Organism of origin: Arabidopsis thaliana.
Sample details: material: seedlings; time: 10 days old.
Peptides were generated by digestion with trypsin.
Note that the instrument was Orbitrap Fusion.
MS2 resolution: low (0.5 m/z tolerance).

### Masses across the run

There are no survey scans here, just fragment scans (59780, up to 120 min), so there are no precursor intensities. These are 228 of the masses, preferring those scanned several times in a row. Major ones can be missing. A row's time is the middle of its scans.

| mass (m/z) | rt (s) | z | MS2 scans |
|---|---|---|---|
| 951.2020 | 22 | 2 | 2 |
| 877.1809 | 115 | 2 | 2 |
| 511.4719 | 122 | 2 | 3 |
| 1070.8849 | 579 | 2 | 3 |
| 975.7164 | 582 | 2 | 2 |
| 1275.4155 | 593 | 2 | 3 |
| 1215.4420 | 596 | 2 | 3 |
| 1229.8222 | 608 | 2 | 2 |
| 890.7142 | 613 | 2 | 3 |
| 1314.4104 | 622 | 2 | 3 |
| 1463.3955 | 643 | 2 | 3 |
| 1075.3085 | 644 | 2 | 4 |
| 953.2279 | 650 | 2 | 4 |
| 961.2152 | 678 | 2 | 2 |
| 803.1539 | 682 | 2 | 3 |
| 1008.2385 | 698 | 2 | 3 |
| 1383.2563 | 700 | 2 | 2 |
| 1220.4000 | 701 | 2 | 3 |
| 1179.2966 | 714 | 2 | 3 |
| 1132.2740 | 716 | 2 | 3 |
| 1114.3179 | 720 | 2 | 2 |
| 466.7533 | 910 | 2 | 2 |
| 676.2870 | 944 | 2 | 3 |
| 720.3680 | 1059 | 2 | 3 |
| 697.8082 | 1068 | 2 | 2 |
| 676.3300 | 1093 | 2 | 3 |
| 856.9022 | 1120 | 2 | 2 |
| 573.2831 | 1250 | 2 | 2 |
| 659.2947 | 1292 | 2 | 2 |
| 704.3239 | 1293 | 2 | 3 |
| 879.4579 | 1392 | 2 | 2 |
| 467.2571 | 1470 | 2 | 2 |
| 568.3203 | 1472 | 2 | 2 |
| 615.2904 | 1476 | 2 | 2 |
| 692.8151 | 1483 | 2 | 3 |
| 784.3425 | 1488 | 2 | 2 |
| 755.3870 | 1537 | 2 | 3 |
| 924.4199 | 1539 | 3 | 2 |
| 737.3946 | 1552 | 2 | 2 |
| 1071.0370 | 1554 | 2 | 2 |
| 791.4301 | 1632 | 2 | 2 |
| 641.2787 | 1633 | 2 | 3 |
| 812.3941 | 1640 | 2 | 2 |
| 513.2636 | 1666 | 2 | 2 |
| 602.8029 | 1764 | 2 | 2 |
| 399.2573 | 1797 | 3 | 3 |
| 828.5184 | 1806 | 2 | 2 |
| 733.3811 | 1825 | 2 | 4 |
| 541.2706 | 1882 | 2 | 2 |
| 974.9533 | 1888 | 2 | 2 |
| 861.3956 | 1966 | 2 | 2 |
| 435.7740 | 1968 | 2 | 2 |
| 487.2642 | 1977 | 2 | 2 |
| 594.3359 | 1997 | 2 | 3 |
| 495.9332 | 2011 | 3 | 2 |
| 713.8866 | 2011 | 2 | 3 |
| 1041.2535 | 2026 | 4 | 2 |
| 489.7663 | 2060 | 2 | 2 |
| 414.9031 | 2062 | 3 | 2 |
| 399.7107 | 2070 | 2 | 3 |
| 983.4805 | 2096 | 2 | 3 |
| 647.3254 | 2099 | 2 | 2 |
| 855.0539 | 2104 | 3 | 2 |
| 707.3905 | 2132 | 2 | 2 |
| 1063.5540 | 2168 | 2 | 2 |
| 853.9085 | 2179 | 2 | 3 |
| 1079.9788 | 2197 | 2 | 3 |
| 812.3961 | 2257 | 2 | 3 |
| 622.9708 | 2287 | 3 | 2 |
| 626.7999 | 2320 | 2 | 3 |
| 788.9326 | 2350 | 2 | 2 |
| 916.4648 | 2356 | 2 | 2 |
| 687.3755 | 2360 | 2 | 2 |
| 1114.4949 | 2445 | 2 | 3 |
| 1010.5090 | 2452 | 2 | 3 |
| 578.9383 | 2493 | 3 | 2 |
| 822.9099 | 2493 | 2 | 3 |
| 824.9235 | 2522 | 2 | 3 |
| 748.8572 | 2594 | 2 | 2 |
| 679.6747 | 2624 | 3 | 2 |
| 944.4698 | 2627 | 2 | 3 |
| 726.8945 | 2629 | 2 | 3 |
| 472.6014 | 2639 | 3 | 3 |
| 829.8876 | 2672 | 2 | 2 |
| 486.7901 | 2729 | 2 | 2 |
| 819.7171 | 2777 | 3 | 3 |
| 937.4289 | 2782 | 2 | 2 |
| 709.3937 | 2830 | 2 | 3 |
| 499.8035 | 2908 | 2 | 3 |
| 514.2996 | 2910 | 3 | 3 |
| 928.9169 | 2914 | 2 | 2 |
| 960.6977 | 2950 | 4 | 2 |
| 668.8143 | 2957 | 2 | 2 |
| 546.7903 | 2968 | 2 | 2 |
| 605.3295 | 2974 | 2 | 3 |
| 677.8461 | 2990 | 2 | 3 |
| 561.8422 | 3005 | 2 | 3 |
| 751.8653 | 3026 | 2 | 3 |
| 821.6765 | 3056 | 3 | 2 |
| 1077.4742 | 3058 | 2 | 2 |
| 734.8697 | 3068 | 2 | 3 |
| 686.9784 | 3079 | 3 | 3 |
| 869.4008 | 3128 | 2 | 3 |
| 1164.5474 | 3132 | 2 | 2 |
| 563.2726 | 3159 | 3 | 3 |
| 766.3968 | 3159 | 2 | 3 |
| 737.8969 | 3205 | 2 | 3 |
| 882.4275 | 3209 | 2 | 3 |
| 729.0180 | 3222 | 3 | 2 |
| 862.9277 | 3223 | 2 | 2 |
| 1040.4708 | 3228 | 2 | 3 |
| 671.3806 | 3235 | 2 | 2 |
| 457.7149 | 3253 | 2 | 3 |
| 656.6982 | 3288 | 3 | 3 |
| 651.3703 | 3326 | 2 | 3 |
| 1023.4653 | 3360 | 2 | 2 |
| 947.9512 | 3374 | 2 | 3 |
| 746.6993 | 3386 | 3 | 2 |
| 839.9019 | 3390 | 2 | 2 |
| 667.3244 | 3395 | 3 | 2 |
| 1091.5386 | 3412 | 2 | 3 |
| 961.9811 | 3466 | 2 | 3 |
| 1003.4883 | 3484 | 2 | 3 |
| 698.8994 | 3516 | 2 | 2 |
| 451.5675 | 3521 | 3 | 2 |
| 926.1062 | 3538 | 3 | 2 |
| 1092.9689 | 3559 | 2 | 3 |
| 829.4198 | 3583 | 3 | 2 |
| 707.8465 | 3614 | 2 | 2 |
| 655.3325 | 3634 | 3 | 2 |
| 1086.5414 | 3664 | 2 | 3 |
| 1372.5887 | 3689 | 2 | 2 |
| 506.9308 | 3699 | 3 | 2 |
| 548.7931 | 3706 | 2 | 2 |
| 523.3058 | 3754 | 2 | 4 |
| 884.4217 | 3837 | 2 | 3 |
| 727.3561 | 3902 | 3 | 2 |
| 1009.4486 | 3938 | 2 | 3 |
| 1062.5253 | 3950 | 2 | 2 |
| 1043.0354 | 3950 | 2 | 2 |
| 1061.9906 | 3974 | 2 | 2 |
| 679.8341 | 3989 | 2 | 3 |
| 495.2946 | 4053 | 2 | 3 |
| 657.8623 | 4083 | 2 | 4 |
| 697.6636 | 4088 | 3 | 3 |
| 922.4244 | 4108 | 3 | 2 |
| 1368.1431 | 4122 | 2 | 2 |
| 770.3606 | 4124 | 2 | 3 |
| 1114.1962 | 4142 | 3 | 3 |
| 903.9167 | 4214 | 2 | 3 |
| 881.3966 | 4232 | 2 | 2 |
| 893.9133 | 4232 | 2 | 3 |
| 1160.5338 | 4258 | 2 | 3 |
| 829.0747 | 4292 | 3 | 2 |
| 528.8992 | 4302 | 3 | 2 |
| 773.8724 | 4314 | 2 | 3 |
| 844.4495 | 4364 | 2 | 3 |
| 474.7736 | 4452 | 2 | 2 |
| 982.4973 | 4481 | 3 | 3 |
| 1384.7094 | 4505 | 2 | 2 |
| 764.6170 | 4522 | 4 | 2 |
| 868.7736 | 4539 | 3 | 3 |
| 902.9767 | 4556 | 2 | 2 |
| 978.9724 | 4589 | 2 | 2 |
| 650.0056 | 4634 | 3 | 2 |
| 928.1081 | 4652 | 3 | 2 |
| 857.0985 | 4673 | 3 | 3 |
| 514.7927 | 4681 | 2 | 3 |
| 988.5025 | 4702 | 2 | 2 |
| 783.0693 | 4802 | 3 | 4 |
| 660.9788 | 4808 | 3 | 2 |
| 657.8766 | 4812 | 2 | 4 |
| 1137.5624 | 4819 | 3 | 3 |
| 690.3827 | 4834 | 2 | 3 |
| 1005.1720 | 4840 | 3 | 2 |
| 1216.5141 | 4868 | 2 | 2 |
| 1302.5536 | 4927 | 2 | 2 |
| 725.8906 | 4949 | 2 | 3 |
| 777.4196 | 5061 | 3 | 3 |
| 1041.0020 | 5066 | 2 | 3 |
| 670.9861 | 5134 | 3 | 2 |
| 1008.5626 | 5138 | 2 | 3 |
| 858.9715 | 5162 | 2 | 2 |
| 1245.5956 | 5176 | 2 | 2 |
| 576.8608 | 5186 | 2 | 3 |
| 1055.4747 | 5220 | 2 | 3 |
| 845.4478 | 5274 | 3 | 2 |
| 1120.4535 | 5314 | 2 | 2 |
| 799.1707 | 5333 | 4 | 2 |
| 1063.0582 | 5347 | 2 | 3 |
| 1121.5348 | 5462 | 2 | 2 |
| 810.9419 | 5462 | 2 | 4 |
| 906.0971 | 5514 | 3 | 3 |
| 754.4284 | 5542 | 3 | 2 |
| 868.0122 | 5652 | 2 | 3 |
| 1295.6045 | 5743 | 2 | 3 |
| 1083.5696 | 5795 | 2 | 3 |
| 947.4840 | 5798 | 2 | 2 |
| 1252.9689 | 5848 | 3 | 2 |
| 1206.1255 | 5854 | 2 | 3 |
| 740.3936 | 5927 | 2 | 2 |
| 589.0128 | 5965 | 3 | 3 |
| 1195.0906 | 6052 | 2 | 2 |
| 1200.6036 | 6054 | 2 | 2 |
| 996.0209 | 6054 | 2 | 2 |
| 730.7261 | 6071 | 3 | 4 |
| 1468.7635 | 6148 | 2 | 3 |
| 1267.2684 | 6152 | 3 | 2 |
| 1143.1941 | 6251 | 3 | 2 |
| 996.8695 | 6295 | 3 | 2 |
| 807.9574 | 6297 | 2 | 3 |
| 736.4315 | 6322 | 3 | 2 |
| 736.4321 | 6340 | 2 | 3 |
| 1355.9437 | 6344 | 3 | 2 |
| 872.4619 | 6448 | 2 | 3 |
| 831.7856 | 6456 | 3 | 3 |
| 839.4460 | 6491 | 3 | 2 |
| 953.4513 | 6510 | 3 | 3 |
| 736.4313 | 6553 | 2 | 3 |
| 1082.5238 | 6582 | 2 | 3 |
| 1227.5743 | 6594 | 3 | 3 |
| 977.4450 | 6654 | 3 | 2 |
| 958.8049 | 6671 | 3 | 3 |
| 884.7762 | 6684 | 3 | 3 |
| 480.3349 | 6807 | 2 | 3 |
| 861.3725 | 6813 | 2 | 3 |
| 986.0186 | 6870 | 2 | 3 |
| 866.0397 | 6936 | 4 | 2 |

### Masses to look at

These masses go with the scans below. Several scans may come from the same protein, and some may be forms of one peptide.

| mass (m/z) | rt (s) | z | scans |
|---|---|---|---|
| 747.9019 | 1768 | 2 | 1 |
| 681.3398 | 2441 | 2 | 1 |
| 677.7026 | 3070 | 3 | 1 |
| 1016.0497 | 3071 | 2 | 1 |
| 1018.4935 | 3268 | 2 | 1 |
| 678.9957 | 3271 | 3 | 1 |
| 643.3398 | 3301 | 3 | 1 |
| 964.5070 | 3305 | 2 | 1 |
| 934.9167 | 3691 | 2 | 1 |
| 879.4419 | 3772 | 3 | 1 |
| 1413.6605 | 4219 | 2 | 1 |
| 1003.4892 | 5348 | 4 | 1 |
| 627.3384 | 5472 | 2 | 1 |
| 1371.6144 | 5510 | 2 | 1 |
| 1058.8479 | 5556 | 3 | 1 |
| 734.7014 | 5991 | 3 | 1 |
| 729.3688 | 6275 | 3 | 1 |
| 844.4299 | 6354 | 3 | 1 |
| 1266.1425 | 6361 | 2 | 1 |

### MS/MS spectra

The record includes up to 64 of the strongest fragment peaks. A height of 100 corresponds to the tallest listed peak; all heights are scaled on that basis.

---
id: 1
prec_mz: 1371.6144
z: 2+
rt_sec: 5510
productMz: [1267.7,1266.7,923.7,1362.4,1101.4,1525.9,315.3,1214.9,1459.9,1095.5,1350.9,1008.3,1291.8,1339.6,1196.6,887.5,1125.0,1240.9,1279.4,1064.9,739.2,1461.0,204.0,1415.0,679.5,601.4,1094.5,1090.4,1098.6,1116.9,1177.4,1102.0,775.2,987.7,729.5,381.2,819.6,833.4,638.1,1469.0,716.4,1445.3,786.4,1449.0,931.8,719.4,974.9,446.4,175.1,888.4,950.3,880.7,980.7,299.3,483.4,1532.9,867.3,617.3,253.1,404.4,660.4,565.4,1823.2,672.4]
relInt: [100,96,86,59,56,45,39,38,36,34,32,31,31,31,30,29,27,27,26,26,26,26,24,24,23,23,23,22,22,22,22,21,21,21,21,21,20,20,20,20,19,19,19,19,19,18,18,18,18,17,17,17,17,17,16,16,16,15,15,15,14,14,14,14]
Assignment: SNLYC[+57.0215]VC[+57.0215]GDFC[+57.0215]VPAEYLQAGVYR via the M+1 peak [0.70]
Protein: Calmodulin-binding transcription activator 6 (CAMTA6, Q9LSP8), if the peptide is right
Fragment assignments: [(1266.7, "y(11)"), (1362.4, "precursor-18^2"), (1525.9, "y(13)"), (315.3, "b(3)"), (1098.6, "y(9)"), (638.1, "b(5)"), (719.4, "b(6)-18"), (175.1, "y(1)"), (565.4, "y(5)")]

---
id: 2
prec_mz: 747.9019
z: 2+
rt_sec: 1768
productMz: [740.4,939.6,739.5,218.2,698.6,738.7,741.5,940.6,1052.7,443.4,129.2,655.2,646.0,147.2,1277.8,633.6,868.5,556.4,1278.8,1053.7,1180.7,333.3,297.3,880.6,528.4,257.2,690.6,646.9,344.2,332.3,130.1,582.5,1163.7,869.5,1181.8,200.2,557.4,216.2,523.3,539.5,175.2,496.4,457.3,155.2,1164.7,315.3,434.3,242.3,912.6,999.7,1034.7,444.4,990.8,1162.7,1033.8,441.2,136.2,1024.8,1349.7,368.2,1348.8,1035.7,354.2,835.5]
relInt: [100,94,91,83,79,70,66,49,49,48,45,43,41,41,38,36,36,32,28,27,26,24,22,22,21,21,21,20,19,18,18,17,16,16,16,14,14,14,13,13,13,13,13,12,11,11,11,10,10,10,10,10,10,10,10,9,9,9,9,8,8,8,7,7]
Assignment: VSQQIAKPFYDAK [0.99]
Protein: Hydroxymethylglutaryl-CoA synthase (HMGS, P54873)
Fragment assignments: [(740.4, "y(6)"), (939.6, "y(8)"), (218.2, "y(2)"), (698.6, "y(12)^2"), (738.7, "precursor-18^2"), (940.6, "y(8) iso1"), (1052.7, "y(9)"), (443.4, "b(4)"), (129.2, "y(1)-18"), (655.2, "y(11)^2"), (147.2, "y(1)"), (1277.8, "b(11)"), (868.5, "y(7)"), (556.4, "b(5)"), (1278.8, "b(11) iso1"), (1053.7, "y(9) iso1"), (1180.7, "y(10)"), (333.3, "y(3)"), (297.3, "b(3)-18"), (528.4, "a(5)"), (1163.7, "y(10)-17"), (869.5, "y(7) iso1"), (1181.8, "y(10) iso1"), (200.2, "y(2)-18"), (557.4, "b(5) iso1"), (539.5, "b(5)-17"), (496.4, "y(4)"), (1164.7, "y(10)-17 iso1"), (315.3, "b(3)"), (999.7, "b(9)"), (1034.7, "y(9)-18"), (444.4, "b(4) iso1"), (1162.7, "b(10)"), (136.2, "immonium Y"), (1348.8, "b(12)"), (1035.7, "y(9)-18 iso1"), (835.5, "b(8)-17")]

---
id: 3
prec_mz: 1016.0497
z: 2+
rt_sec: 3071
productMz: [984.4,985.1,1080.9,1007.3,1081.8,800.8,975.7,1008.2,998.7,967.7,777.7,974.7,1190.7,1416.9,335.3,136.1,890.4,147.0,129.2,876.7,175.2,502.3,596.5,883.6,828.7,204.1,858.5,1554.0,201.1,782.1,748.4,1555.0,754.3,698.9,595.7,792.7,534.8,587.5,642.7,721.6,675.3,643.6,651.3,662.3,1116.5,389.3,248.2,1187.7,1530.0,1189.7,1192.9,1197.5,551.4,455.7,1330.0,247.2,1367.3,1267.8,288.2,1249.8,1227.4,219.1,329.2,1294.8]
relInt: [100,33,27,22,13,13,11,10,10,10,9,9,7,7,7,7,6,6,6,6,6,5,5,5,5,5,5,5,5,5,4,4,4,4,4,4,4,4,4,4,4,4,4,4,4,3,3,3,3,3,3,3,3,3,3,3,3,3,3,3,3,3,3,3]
Assignment: M[+15.9949]VAALLSAGARPNLVTDSTK [0.90]
Protein: Calmodulin-binding transcription activator 6 (CAMTA6, Q9LSP8)
Fragment assignments: [(1007.3, "precursor-18^2"), (974.7, "y(9)"), (1416.9, "y(14)"), (335.3, "y(3)"), (147.0, "y(1)"), (129.2, "y(1)-18"), (502.3, "b(5)"), (883.6, "b(10)-18"), (1554.0, "a(16)"), (587.5, "a(6)"), (389.3, "b(4)"), (248.2, "y(2)"), (1530.0, "y(15)"), (551.4, "y(5)"), (1330.0, "y(13)"), (247.2, "b(2)"), (219.1, "a(2)")]

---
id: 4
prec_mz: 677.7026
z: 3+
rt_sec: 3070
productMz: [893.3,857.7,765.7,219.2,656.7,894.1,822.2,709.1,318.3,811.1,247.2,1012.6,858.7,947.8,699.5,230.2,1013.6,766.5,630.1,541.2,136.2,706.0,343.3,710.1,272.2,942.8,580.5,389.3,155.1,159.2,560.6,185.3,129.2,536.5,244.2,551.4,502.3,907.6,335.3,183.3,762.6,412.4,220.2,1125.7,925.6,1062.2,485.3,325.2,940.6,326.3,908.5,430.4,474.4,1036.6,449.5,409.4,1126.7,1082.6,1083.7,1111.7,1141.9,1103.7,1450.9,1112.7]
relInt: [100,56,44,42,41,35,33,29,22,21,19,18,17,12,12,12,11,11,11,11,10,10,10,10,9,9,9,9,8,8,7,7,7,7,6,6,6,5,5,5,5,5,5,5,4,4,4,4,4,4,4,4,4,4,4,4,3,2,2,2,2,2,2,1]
Same neutral mass as scan 3, at another charge and at about the same time. Recurring here: scan 3's b(2), b(4), b(5), y(3) and y(5).
Assignment: M[+15.9949]VAALLSAGARPNLVTDSTK [0.99]
Protein: Calmodulin-binding transcription activator 6 (CAMTA6, Q9LSP8)
Fragment assignments: [(893.3, "y(18)^2"), (857.7, "y(17)^2"), (765.7, "y(15)^2"), (219.2, "a(2)"), (822.2, "y(16)^2"), (709.1, "y(14)^2"), (318.3, "b(3)"), (247.2, "b(2)"), (230.2, "y(2)-18"), (630.1, "y(12)^2"), (942.8, "y(19)^2"), (389.3, "b(4)"), (129.2, "y(1)-18"), (551.4, "y(5)"), (502.3, "b(5)"), (335.3, "y(3)")]

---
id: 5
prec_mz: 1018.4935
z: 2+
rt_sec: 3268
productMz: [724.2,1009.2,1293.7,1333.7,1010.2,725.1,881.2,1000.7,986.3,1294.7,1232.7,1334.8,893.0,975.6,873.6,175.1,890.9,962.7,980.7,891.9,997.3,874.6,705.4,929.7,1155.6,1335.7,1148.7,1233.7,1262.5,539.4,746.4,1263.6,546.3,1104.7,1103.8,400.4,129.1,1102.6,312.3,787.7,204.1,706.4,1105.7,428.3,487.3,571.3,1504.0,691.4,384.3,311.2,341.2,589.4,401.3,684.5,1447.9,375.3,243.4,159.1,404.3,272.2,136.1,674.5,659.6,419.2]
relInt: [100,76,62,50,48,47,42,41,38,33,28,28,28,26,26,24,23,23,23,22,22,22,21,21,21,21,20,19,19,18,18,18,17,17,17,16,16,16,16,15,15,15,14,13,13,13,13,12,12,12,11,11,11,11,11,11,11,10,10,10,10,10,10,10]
Assignment: SSDELGLTQETQSLSFHR via the M+1 peak [0.99]
Protein: Arogenate dehydratase/prephenate dehydratase 1, chloroplastic (ADT1, Q9SA96)
Fragment assignments: [(724.2, "y(12)^2"), (1009.2, "precursor-18^2"), (1333.7, "y(11)"), (1232.7, "y(10)"), (1334.8, "y(11) iso1"), (975.6, "y(8)"), (873.6, "y(15)^2"), (175.1, "b(2) or y(1)"), (1233.7, "y(10) iso1"), (746.4, "y(6)"), (546.3, "y(4)"), (1104.7, "y(9)"), (312.3, "y(2)"), (1105.7, "y(9) iso1"), (571.3, "b(6)-18"), (1504.0, "y(13)"), (589.4, "b(6)"), (684.5, "b(7)-18"), (272.2, "b(3)-18"), (674.5, "a(7)"), (659.6, "y(5)"), (419.2, "b(4)")]

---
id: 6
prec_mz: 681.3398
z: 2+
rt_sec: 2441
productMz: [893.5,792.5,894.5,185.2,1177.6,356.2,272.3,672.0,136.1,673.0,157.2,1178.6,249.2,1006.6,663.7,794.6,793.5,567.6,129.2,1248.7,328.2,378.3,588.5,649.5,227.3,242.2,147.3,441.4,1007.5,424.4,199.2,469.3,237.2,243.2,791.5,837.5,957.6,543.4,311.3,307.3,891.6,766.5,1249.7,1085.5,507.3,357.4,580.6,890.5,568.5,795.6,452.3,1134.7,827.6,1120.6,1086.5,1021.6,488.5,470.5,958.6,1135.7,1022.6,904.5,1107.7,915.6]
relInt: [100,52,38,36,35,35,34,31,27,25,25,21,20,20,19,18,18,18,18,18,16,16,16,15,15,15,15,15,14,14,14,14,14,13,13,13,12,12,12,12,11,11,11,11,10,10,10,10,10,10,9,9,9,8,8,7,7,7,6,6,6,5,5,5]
Assignment: IAGNITGDLEAC[+57.0215]K [0.99]
Protein: Calmodulin-binding transcription activator 6 (CAMTA6, Q9LSP8)
Fragment assignments: [(893.5, "y(8)"), (792.5, "y(7)"), (894.5, "y(8) iso1"), (185.2, "b(2)"), (1177.6, "y(11)"), (356.2, "b(4)"), (672.0, "precursor-18^2"), (157.2, "a(2)"), (1178.6, "y(11) iso1"), (1006.6, "y(9)"), (793.5, "y(7) iso1"), (129.2, "y(1)-18"), (1248.7, "y(12)"), (328.2, "a(4)"), (378.3, "y(3)"), (242.2, "b(3)"), (147.3, "y(1)"), (441.4, "a(5)"), (1007.5, "y(9) iso1"), (469.3, "b(5)"), (837.5, "b(9)-18"), (307.3, "y(2)"), (1249.7, "y(12) iso1"), (507.3, "y(4)"), (357.4, "b(4) iso1"), (452.3, "b(5)-17"), (827.6, "a(9)"), (1120.6, "y(10)")]

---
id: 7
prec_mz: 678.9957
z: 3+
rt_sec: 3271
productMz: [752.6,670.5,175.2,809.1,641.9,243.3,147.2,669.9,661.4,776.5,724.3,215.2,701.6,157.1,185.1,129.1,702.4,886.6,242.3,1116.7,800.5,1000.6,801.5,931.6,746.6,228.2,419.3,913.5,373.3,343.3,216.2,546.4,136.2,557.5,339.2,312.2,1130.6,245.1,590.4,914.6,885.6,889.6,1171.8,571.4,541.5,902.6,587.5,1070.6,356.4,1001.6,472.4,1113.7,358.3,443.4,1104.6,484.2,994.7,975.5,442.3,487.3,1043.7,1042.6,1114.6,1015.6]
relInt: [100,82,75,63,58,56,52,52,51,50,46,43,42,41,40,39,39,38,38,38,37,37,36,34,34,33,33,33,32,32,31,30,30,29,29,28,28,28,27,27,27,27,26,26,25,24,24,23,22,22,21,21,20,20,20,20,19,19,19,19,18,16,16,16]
Assignment: SSDELGLTQETQSLSFHR [0.99]
Protein: Arogenate dehydratase/prephenate dehydratase 1, chloroplastic (ADT1, Q9SA96)
Fragment assignments: [(752.6, "y(13)^2"), (175.2, "y(1) or b(2)"), (809.1, "y(14)^2"), (147.2, "a(2)"), (724.3, "y(12)^2"), (746.6, "y(6)"), (419.3, "b(4)"), (546.4, "y(4)"), (312.2, "y(2)"), (1104.6, "y(9)"), (975.5, "y(8)"), (442.3, "y(3)-17"), (1042.6, "b(10)-18")]

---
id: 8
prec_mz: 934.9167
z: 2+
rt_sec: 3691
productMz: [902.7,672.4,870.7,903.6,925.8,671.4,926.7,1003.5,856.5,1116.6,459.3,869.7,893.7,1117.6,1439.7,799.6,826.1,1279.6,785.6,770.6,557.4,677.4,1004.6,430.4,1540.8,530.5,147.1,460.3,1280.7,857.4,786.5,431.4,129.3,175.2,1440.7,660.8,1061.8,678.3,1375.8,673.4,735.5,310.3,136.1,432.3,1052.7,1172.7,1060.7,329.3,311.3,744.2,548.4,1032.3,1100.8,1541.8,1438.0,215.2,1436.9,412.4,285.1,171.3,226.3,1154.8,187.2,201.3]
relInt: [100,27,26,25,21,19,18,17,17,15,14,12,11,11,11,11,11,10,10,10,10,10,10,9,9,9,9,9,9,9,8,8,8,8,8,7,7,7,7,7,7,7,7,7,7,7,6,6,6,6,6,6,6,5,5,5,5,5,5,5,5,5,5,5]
Assignment: LSQTC[+57.0215]YLM[+15.9949]ALDSC[+57.0215]YK [0.99]
Protein: Hydroxymethylglutaryl-CoA synthase (HMGS, P54873)
Fragment assignments: [(672.4, "y(5)"), (925.8, "precursor-18^2"), (1003.5, "y(8)"), (856.5, "y(7)"), (1116.6, "y(9)"), (869.7, "y(14)-18^2"), (1117.6, "y(9) iso1"), (1439.7, "y(11)"), (826.1, "y(13)-18^2"), (1279.6, "y(10)"), (785.6, "y(6)"), (557.4, "y(4)"), (1004.6, "y(8) iso1"), (430.4, "b(4)"), (1540.8, "y(12)"), (147.1, "y(1)"), (1280.7, "y(10) iso1"), (857.4, "y(7) iso1"), (129.3, "y(1)-18"), (1440.7, "y(11) iso1"), (673.4, "y(5) iso1"), (735.5, "b(6)-18"), (310.3, "y(2)"), (136.1, "immonium Y"), (329.3, "b(3)"), (412.4, "b(4)-18"), (201.3, "b(2)")]

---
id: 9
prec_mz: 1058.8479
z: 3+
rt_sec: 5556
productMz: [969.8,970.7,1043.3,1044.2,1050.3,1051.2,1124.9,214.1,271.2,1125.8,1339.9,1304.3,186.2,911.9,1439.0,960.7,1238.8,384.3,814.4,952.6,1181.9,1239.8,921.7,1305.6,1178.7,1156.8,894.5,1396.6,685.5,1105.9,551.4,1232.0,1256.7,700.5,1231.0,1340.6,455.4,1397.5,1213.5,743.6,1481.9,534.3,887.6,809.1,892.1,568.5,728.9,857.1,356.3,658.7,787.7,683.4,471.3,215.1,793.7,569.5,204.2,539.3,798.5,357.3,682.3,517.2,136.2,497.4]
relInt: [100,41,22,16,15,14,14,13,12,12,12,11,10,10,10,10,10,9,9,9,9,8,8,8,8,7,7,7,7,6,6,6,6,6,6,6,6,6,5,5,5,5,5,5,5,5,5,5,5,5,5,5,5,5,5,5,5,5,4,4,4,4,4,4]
Assignment: NVGILAMDIYFPPTC[+57.0215]VQQEALEAHDGASK [0.90]
Protein: Hydroxymethylglutaryl-CoA synthase (HMGS, P54873)
Fragment assignments: [(969.8, "y(18)^2"), (1043.3, "y(19)^2"), (1124.9, "b(20)^2 or y(20)^2"), (214.1, "b(2)"), (271.2, "b(3)"), (1339.9, "y(24)^2"), (1304.3, "y(23)^2"), (186.2, "a(2)"), (911.9, "y(17)-18^2"), (960.7, "b(17)^2 or y(18)-18^2"), (1238.8, "y(22)^2"), (384.3, "b(4)"), (814.4, "y(8) or b(8)"), (685.5, "y(7)"), (551.4, "b(6)-17"), (568.5, "b(6)"), (356.3, "a(4)"), (682.3, "b(7)-17"), (497.4, "b(5)")]

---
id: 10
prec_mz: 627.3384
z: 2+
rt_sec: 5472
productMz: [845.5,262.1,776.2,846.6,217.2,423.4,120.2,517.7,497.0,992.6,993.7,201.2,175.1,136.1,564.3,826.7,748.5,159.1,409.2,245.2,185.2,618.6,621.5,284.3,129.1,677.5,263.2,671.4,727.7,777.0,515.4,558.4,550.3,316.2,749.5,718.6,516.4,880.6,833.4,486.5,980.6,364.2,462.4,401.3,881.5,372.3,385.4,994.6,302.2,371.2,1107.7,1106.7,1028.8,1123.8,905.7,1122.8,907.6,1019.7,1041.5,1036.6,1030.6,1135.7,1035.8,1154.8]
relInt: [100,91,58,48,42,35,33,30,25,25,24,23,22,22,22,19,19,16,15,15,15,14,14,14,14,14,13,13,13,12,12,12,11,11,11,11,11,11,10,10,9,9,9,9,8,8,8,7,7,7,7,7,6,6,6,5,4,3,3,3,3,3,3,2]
Assignment: FNFPAIFLER [0.99]
Protein: At5g08720 (HCF145, Q9C5A5)
Fragment assignments: [(845.5, "y(7)"), (262.1, "b(2)"), (846.6, "y(7) iso1"), (423.4, "y(7)^2"), (497.0, "y(8)^2"), (992.6, "y(8)"), (175.1, "y(1)"), (564.3, "y(4)"), (748.5, "y(6)"), (409.2, "b(3)"), (618.6, "precursor-18^2"), (677.5, "y(5)"), (749.5, "y(6) iso1"), (1106.7, "y(9)")]

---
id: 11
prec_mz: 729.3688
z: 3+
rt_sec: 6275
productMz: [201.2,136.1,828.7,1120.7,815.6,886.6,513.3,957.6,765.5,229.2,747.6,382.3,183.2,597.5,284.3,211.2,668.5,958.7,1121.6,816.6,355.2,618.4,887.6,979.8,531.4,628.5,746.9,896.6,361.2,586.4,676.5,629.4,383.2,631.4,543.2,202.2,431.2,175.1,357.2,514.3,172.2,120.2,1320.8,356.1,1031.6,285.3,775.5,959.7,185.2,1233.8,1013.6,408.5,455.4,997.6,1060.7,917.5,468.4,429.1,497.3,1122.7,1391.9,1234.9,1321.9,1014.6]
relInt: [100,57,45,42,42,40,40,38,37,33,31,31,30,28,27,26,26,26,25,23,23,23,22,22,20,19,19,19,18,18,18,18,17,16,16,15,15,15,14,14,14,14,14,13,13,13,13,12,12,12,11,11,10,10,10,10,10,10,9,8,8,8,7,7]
Assignment: EVGNMYTASLYAAFASLIHK [0.99]
Protein: Hydroxymethylglutaryl-CoA synthase (HMGS, P54873)
Fragment assignments: [(201.2, "a(2)"), (136.1, "immonium Y"), (828.7, "y(15)^2"), (1120.7, "y(10)"), (815.6, "y(7)"), (886.6, "y(8)"), (513.3, "b(5)-18"), (957.6, "y(9)"), (229.2, "b(2)"), (382.3, "b(4)-18"), (597.5, "y(5)"), (284.3, "y(2)"), (211.2, "b(2)-18"), (668.5, "y(6)"), (958.7, "y(9) iso1"), (1121.6, "y(10) iso1"), (816.6, "y(7) iso1"), (887.6, "y(8) iso1"), (979.8, "y(18)^2"), (531.4, "b(5)"), (746.9, "y(14)^2"), (120.2, "immonium F"), (1320.8, "y(12)"), (1233.8, "y(11)"), (408.5, "y(7)^2"), (1391.9, "y(13)"), (1234.9, "y(11) iso1"), (1321.9, "y(12) iso1")]

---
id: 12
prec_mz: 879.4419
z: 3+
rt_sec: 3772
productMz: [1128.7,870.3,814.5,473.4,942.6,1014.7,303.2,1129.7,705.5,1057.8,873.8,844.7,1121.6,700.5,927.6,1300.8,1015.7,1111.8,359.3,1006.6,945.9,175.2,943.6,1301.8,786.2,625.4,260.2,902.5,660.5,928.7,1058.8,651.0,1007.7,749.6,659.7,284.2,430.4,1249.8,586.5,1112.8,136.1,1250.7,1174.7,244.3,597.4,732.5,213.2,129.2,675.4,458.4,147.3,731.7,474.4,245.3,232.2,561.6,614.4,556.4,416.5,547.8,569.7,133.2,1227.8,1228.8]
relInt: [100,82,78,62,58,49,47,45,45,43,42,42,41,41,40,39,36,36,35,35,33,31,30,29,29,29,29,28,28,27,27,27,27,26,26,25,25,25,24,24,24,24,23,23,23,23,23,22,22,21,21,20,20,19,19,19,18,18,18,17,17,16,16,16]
Assignment: C[+57.0215]VLSHPQALDQC[+57.0215]VNSLNNLGIQR [0.99]
Protein: Arogenate dehydratase/prephenate dehydratase 1, chloroplastic (ADT1, Q9SA96)
Fragment assignments: [(1128.7, "y(10)"), (814.5, "y(7)"), (473.4, "y(4)"), (1014.7, "y(9)"), (303.2, "y(2)"), (1129.7, "y(10) iso1"), (705.5, "b(12)^2"), (873.8, "precursor-18^3"), (1121.6, "b(10)"), (700.5, "y(6)"), (927.6, "y(8)"), (1015.7, "y(9) iso1"), (1006.6, "b(9)"), (175.2, "y(1)"), (625.4, "b(11)^2"), (260.2, "b(2)"), (928.7, "y(8) iso1"), (1007.7, "b(9) iso1"), (749.6, "y(13)-18^2 or y(20)-18^3"), (1249.8, "b(11)"), (586.5, "y(5)"), (1250.7, "b(11) iso1"), (597.4, "b(5)"), (474.4, "y(4) iso1"), (232.2, "a(2)"), (561.6, "b(10)^2"), (614.4, "y(11)^2"), (416.5, "y(3)"), (133.2, "a(1)"), (1227.8, "y(11)")]

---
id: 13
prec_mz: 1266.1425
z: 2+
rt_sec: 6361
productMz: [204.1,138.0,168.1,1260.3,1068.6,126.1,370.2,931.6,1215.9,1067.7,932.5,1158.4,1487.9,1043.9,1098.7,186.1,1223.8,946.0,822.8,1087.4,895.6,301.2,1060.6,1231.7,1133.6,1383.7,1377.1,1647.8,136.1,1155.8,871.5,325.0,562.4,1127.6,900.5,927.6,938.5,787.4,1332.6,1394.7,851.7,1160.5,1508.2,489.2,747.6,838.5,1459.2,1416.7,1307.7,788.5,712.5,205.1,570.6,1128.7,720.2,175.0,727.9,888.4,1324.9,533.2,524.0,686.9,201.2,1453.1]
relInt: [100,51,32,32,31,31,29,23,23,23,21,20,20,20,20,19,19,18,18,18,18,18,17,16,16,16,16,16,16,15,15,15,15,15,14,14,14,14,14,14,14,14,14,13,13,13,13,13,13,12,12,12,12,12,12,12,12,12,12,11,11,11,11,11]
Assignment: AANIYGLDILAENIQDDVNNVTR [0.90]
Protein: Arogenate dehydratase/prephenate dehydratase 1, chloroplastic (ADT1, Q9SA96)
Fragment assignments: [(370.2, "b(4)"), (931.6, "b(9)"), (1487.9, "y(13)"), (1098.7, "b(11)-17"), (1060.6, "y(9)"), (136.1, "immonium Y"), (562.4, "a(6)"), (489.2, "y(4)"), (1416.7, "y(12)"), (175.0, "y(1)"), (533.2, "b(5)")]

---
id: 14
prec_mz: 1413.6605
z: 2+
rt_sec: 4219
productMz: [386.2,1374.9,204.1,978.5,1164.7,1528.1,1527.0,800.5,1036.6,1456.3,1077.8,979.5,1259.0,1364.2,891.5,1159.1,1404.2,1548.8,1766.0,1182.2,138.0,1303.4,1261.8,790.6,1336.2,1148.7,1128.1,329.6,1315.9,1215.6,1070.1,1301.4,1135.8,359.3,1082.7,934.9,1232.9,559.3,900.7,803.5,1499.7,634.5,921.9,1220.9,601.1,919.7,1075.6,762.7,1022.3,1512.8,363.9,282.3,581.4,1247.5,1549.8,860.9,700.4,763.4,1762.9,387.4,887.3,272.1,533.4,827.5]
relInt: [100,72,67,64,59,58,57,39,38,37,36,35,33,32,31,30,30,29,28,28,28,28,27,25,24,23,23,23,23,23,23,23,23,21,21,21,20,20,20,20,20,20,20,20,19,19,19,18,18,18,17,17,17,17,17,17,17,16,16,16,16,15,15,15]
Assignment: DTQEAATTSGDSISSPISVSEQTFPNR via the M+1 peak [0.90]
Protein: Calmodulin-binding transcription activator 6 (CAMTA6, Q9LSP8)
Fragment assignments: [(386.2, "y(3)"), (1374.9, "y(12)"), (978.5, "y(8)"), (1164.7, "y(10) or b(12)"), (800.5, "b(8)-18"), (1077.8, "y(9)"), (979.5, "y(8) iso1"), (891.5, "y(7)"), (1404.2, "precursor-18^2"), (1548.8, "b(16) or y(14)"), (790.6, "a(8)"), (634.5, "y(5)"), (762.7, "y(6)"), (700.4, "b(7)-17"), (272.1, "y(2)-17"), (533.4, "y(4)")]

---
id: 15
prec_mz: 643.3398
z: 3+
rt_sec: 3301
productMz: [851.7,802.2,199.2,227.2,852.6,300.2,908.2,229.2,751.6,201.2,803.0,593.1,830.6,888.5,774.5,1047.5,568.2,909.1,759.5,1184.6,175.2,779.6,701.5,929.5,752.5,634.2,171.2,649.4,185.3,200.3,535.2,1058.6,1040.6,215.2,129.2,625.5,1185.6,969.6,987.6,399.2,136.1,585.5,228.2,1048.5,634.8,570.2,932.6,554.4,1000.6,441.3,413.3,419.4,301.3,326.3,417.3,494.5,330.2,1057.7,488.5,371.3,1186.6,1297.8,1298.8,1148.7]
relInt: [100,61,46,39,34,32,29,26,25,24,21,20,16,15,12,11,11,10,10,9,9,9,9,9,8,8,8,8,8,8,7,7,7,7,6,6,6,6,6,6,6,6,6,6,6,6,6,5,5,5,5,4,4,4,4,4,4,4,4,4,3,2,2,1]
Assignment: ILVTGFLHDSYQHLER [0.99]
Protein: Calmodulin-binding transcription activator 6 (CAMTA6, Q9LSP8)
Fragment assignments: [(851.7, "y(14)^2"), (802.2, "y(13)^2"), (199.2, "a(2)"), (227.2, "b(2)"), (908.2, "y(15)^2"), (751.6, "y(12)^2"), (593.1, "y(9)^2"), (1047.5, "y(8)"), (568.2, "y(14)^3"), (1184.6, "y(9)"), (175.2, "y(1)"), (649.4, "y(10)^2"), (1185.6, "y(9) iso1"), (136.1, "immonium Y"), (1048.5, "y(8) iso1"), (932.6, "y(7)"), (554.4, "y(4)"), (441.3, "b(8)^2"), (326.3, "b(3)"), (417.3, "y(3)"), (1297.8, "y(10)"), (1298.8, "y(10) iso1")]

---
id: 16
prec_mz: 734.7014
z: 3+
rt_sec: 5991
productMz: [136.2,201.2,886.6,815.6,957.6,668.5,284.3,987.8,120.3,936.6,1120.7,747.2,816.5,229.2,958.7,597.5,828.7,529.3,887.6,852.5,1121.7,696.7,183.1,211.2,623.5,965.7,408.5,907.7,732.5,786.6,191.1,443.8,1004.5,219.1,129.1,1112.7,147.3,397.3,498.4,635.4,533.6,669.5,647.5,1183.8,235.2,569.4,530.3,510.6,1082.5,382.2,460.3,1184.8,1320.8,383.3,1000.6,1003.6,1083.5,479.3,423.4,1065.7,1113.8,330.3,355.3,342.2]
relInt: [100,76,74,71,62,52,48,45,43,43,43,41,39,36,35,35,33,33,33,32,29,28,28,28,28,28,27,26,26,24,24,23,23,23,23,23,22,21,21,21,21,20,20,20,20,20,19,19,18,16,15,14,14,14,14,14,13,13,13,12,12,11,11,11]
Relative to scan 11, the neutral mass is about 16.00 Da heavier. Shared peaks include scan 11's y(7), y(7)^2, y(8), y(9), y(10), y(12), y(14)^2 and y(15)^2. Moved by the same mass, divided by the ion's charge: scan 11's y(18)^2 to 987.8.
Assignment: EVGNM[+15.9949]YTASLYAAFASLIHK [0.99]
Protein: Hydroxymethylglutaryl-CoA synthase (HMGS, P54873)
Fragment assignments: [(136.2, "immonium Y"), (201.2, "a(2)"), (886.6, "y(8)"), (815.6, "y(7)"), (957.6, "y(9)"), (668.5, "y(6)"), (284.3, "y(2)"), (987.8, "y(18)^2"), (120.3, "immonium F"), (1120.7, "y(10)"), (747.2, "y(14)^2"), (816.5, "y(7) iso1"), (229.2, "b(2)"), (958.7, "y(9) iso1"), (597.5, "y(5)"), (828.7, "y(15)^2"), (529.3, "b(5)-18"), (887.6, "y(8) iso1"), (1121.7, "y(10) iso1"), (696.7, "y(13)^2"), (211.2, "b(2)-18"), (623.5, "b(11)^2"), (408.5, "y(7)^2"), (129.1, "y(1)-18"), (147.3, "y(1)"), (397.3, "y(3)"), (498.4, "y(14)^3"), (669.5, "y(6) iso1"), (1082.5, "b(10)"), (382.2, "b(4)-18"), (1320.8, "y(12)"), (1083.5, "b(10) iso1"), (479.3, "y(9)^2")]

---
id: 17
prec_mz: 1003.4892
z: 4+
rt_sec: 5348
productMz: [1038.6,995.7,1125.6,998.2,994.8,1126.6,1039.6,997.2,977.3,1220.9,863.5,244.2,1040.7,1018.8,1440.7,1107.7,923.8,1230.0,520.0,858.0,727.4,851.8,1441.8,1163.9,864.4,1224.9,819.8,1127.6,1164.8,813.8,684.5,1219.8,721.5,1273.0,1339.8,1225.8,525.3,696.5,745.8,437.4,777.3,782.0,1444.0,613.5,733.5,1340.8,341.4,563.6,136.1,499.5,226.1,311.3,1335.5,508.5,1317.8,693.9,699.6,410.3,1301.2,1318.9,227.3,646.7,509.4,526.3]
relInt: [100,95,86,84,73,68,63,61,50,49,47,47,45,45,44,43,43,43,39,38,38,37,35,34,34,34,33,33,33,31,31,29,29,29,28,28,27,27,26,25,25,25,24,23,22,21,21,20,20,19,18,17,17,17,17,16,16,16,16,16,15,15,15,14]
Assignment: QDPLAPQAVFHSHSNIPEQVFNITDVSPAWAYSSEK via the M+1 peak [0.60]; alternatively QDPLAPQAVFHSHSN[+0.9840]IPEQVFNITDVSPAWAYSSEK [0.10]; alternatively QDPLAPQAVFHSHSNIPEQVFN[+0.9840]ITDVSPAWAYSSEK [0.10]
A deamidated peptide is hard to tell from a heavier isotope of the unmodified one.
Protein: Calmodulin-binding transcription activator 6 (CAMTA6, Q9LSP8), if the peptide is right
Fragment assignments (best match): [(1038.6, "y(9)"), (1125.6, "y(10)"), (1126.6, "y(10) iso1"), (1039.6, "y(9) iso1"), (244.2, "b(2)"), (1440.7, "y(13)"), (520.0, "y(9)^2"), (1441.8, "y(13) iso1"), (1224.9, "y(11)"), (684.5, "y(6)"), (1339.8, "y(12)"), (1225.8, "y(11) iso1"), (525.3, "b(5)"), (437.4, "b(4)-17"), (782.0, "b(21)^3"), (613.5, "y(5)"), (733.5, "b(7)-17"), (1340.8, "y(12) iso1"), (341.4, "b(3)"), (563.6, "y(10)^2"), (136.1, "immonium Y"), (508.5, "b(5)-17"), (646.7, "b(12)^2")]

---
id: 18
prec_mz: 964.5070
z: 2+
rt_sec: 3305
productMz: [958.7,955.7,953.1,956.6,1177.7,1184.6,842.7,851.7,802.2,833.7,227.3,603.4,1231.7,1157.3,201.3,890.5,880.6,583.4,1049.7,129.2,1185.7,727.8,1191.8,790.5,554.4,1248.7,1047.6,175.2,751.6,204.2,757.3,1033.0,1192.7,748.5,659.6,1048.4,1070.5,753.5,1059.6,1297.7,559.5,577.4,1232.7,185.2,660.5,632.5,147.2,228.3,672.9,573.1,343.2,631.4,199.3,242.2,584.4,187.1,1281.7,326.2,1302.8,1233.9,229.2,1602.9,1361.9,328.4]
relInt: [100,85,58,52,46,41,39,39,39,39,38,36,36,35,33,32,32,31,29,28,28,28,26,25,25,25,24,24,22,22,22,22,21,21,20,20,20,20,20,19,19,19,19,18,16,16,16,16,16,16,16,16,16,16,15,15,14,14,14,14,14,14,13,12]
The same neutral mass as scan 15, in a different charge state and at about the same time. Recurring here: scan 15's y(1), y(4), y(8), y(9), y(10), y(12)^2, y(13)^2 and y(14)^2.
Assignment: ILVTGFLHDSYQHLER [0.99]
Protein: Calmodulin-binding transcription activator 6 (CAMTA6, Q9LSP8)
Fragment assignments: [(955.7, "precursor-18^2"), (1184.6, "y(9)"), (851.7, "y(14)^2"), (802.2, "y(13)^2"), (227.3, "b(2)"), (603.4, "a(6)"), (1185.7, "y(9) iso1"), (554.4, "y(4)"), (1047.6, "y(8)"), (175.2, "y(1)"), (751.6, "y(12)^2"), (1048.4, "y(8) iso1"), (1297.7, "y(10)"), (631.4, "b(6)"), (199.3, "a(2)"), (326.2, "b(3)"), (1602.9, "y(13)")]

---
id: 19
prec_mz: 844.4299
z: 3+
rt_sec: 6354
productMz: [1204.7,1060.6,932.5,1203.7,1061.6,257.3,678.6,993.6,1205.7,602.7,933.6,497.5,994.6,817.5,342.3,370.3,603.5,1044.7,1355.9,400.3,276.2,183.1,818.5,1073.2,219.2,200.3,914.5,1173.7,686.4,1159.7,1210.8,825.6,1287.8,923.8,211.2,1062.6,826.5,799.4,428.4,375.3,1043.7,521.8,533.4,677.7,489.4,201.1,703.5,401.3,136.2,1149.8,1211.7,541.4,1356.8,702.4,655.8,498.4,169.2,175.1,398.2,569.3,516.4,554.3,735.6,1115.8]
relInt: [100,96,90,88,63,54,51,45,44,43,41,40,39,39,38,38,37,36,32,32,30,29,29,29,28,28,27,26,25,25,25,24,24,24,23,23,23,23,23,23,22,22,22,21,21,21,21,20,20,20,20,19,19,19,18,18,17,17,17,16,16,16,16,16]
The same neutral mass as scan 13, at another charge and at about the same time. The peaks in common include scan 13's b(4), b(5), y(1), y(4) and y(9).
Assignment: AANIYGLDILAENIQDDVNNVTR [0.99]
Protein: Arogenate dehydratase/prephenate dehydratase 1, chloroplastic (ADT1, Q9SA96)
Fragment assignments: [(1060.6, "y(9)"), (932.5, "y(8)"), (1061.6, "y(9) iso1"), (257.3, "b(3)"), (933.6, "y(8) iso1"), (817.5, "y(7)"), (342.3, "a(4)"), (370.3, "b(4)"), (1044.7, "b(10)"), (276.2, "y(2)"), (914.5, "y(8)-18 or b(9)-17"), (1173.7, "y(10)"), (686.4, "b(7)-17"), (1287.8, "y(11)"), (799.4, "y(7)-18"), (375.3, "y(3)"), (533.4, "b(5)"), (489.4, "y(4)"), (703.5, "b(7)"), (136.2, "immonium Y"), (702.4, "y(6)"), (175.1, "y(1)"), (735.6, "y(13)-18^2"), (1115.8, "b(11)")]

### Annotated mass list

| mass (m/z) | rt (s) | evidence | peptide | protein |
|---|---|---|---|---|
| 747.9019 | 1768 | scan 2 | VSQQIAKPFYDAK | HMGS |
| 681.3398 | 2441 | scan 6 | IAGNITGDLEAC[+57.0215]K | CAMTA6 |
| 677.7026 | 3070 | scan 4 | M[+15.9949]VAALLSAGARPNLVTDSTK | CAMTA6 |
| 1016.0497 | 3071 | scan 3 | M[+15.9949]VAALLSAGARPNLVTDSTK | CAMTA6 |
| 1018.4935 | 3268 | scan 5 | SSDELGLTQETQSLSFHR via the M+1 peak | ADT1 |
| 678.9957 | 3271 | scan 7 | SSDELGLTQETQSLSFHR | ADT1 |
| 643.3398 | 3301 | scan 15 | ILVTGFLHDSYQHLER | CAMTA6 |
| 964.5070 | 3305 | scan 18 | ILVTGFLHDSYQHLER | CAMTA6 |
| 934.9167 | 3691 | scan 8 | LSQTC[+57.0215]YLM[+15.9949]ALDSC[+57.0215]YK | HMGS |
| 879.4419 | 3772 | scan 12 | C[+57.0215]VLSHPQALDQC[+57.0215]VNSLNNLGIQR | ADT1 |
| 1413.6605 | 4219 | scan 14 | DTQEAATTSGDSISSPISVSEQTFPNR via the M+1 peak | CAMTA6 |
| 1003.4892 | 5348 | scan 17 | QDPLAPQAVFHSHSNIPEQVFNITDVSPAWAYSSEK via the M+1 peak (uncertain) | CAMTA6, if the peptide is right |
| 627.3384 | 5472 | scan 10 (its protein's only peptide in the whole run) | FNFPAIFLER | HCF145 (rests on one peptide) |
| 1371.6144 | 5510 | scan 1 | SNLYC[+57.0215]VC[+57.0215]GDFC[+57.0215]VPAEYLQAGVYR via the M+1 peak (uncertain) | CAMTA6, if the peptide is right |
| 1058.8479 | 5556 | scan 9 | NVGILAMDIYFPPTC[+57.0215]VQQEALEAHDGASK | HMGS |
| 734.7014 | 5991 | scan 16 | EVGNM[+15.9949]YTASLYAAFASLIHK | HMGS |
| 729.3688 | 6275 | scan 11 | EVGNMYTASLYAAFASLIHK | HMGS |
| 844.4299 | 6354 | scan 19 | AANIYGLDILAENIQDDVNNVTR | ADT1 |
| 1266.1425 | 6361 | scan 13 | AANIYGLDILAENIQDDVNNVTR | ADT1 |

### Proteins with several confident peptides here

- Scans 2, 8, 9, 11 and 16: 4 peptides of Hydroxymethylglutaryl-CoA synthase (HMGS, P54873). These scans cover residues 4-32, 208-222, 301-313 and 323-342 of its 461 residues.
- Scans 3, 4, 6, 14, 15 and 18: 4 peptides of Calmodulin-binding transcription activator 6 (CAMTA6, Q9LSP8). These scans cover residues 127-153, 305-320, 541-560 and 598-610 of its 838 residues. Scans 1 and 17 may belong here too.
- Scans 5, 7, 12, 13 and 19: 3 peptides of Arogenate dehydratase/prephenate dehydratase 1, chloroplastic (ADT1, Q9SA96). These scans cover residues 65-82, 203-225 and 254-276 of its 392 residues.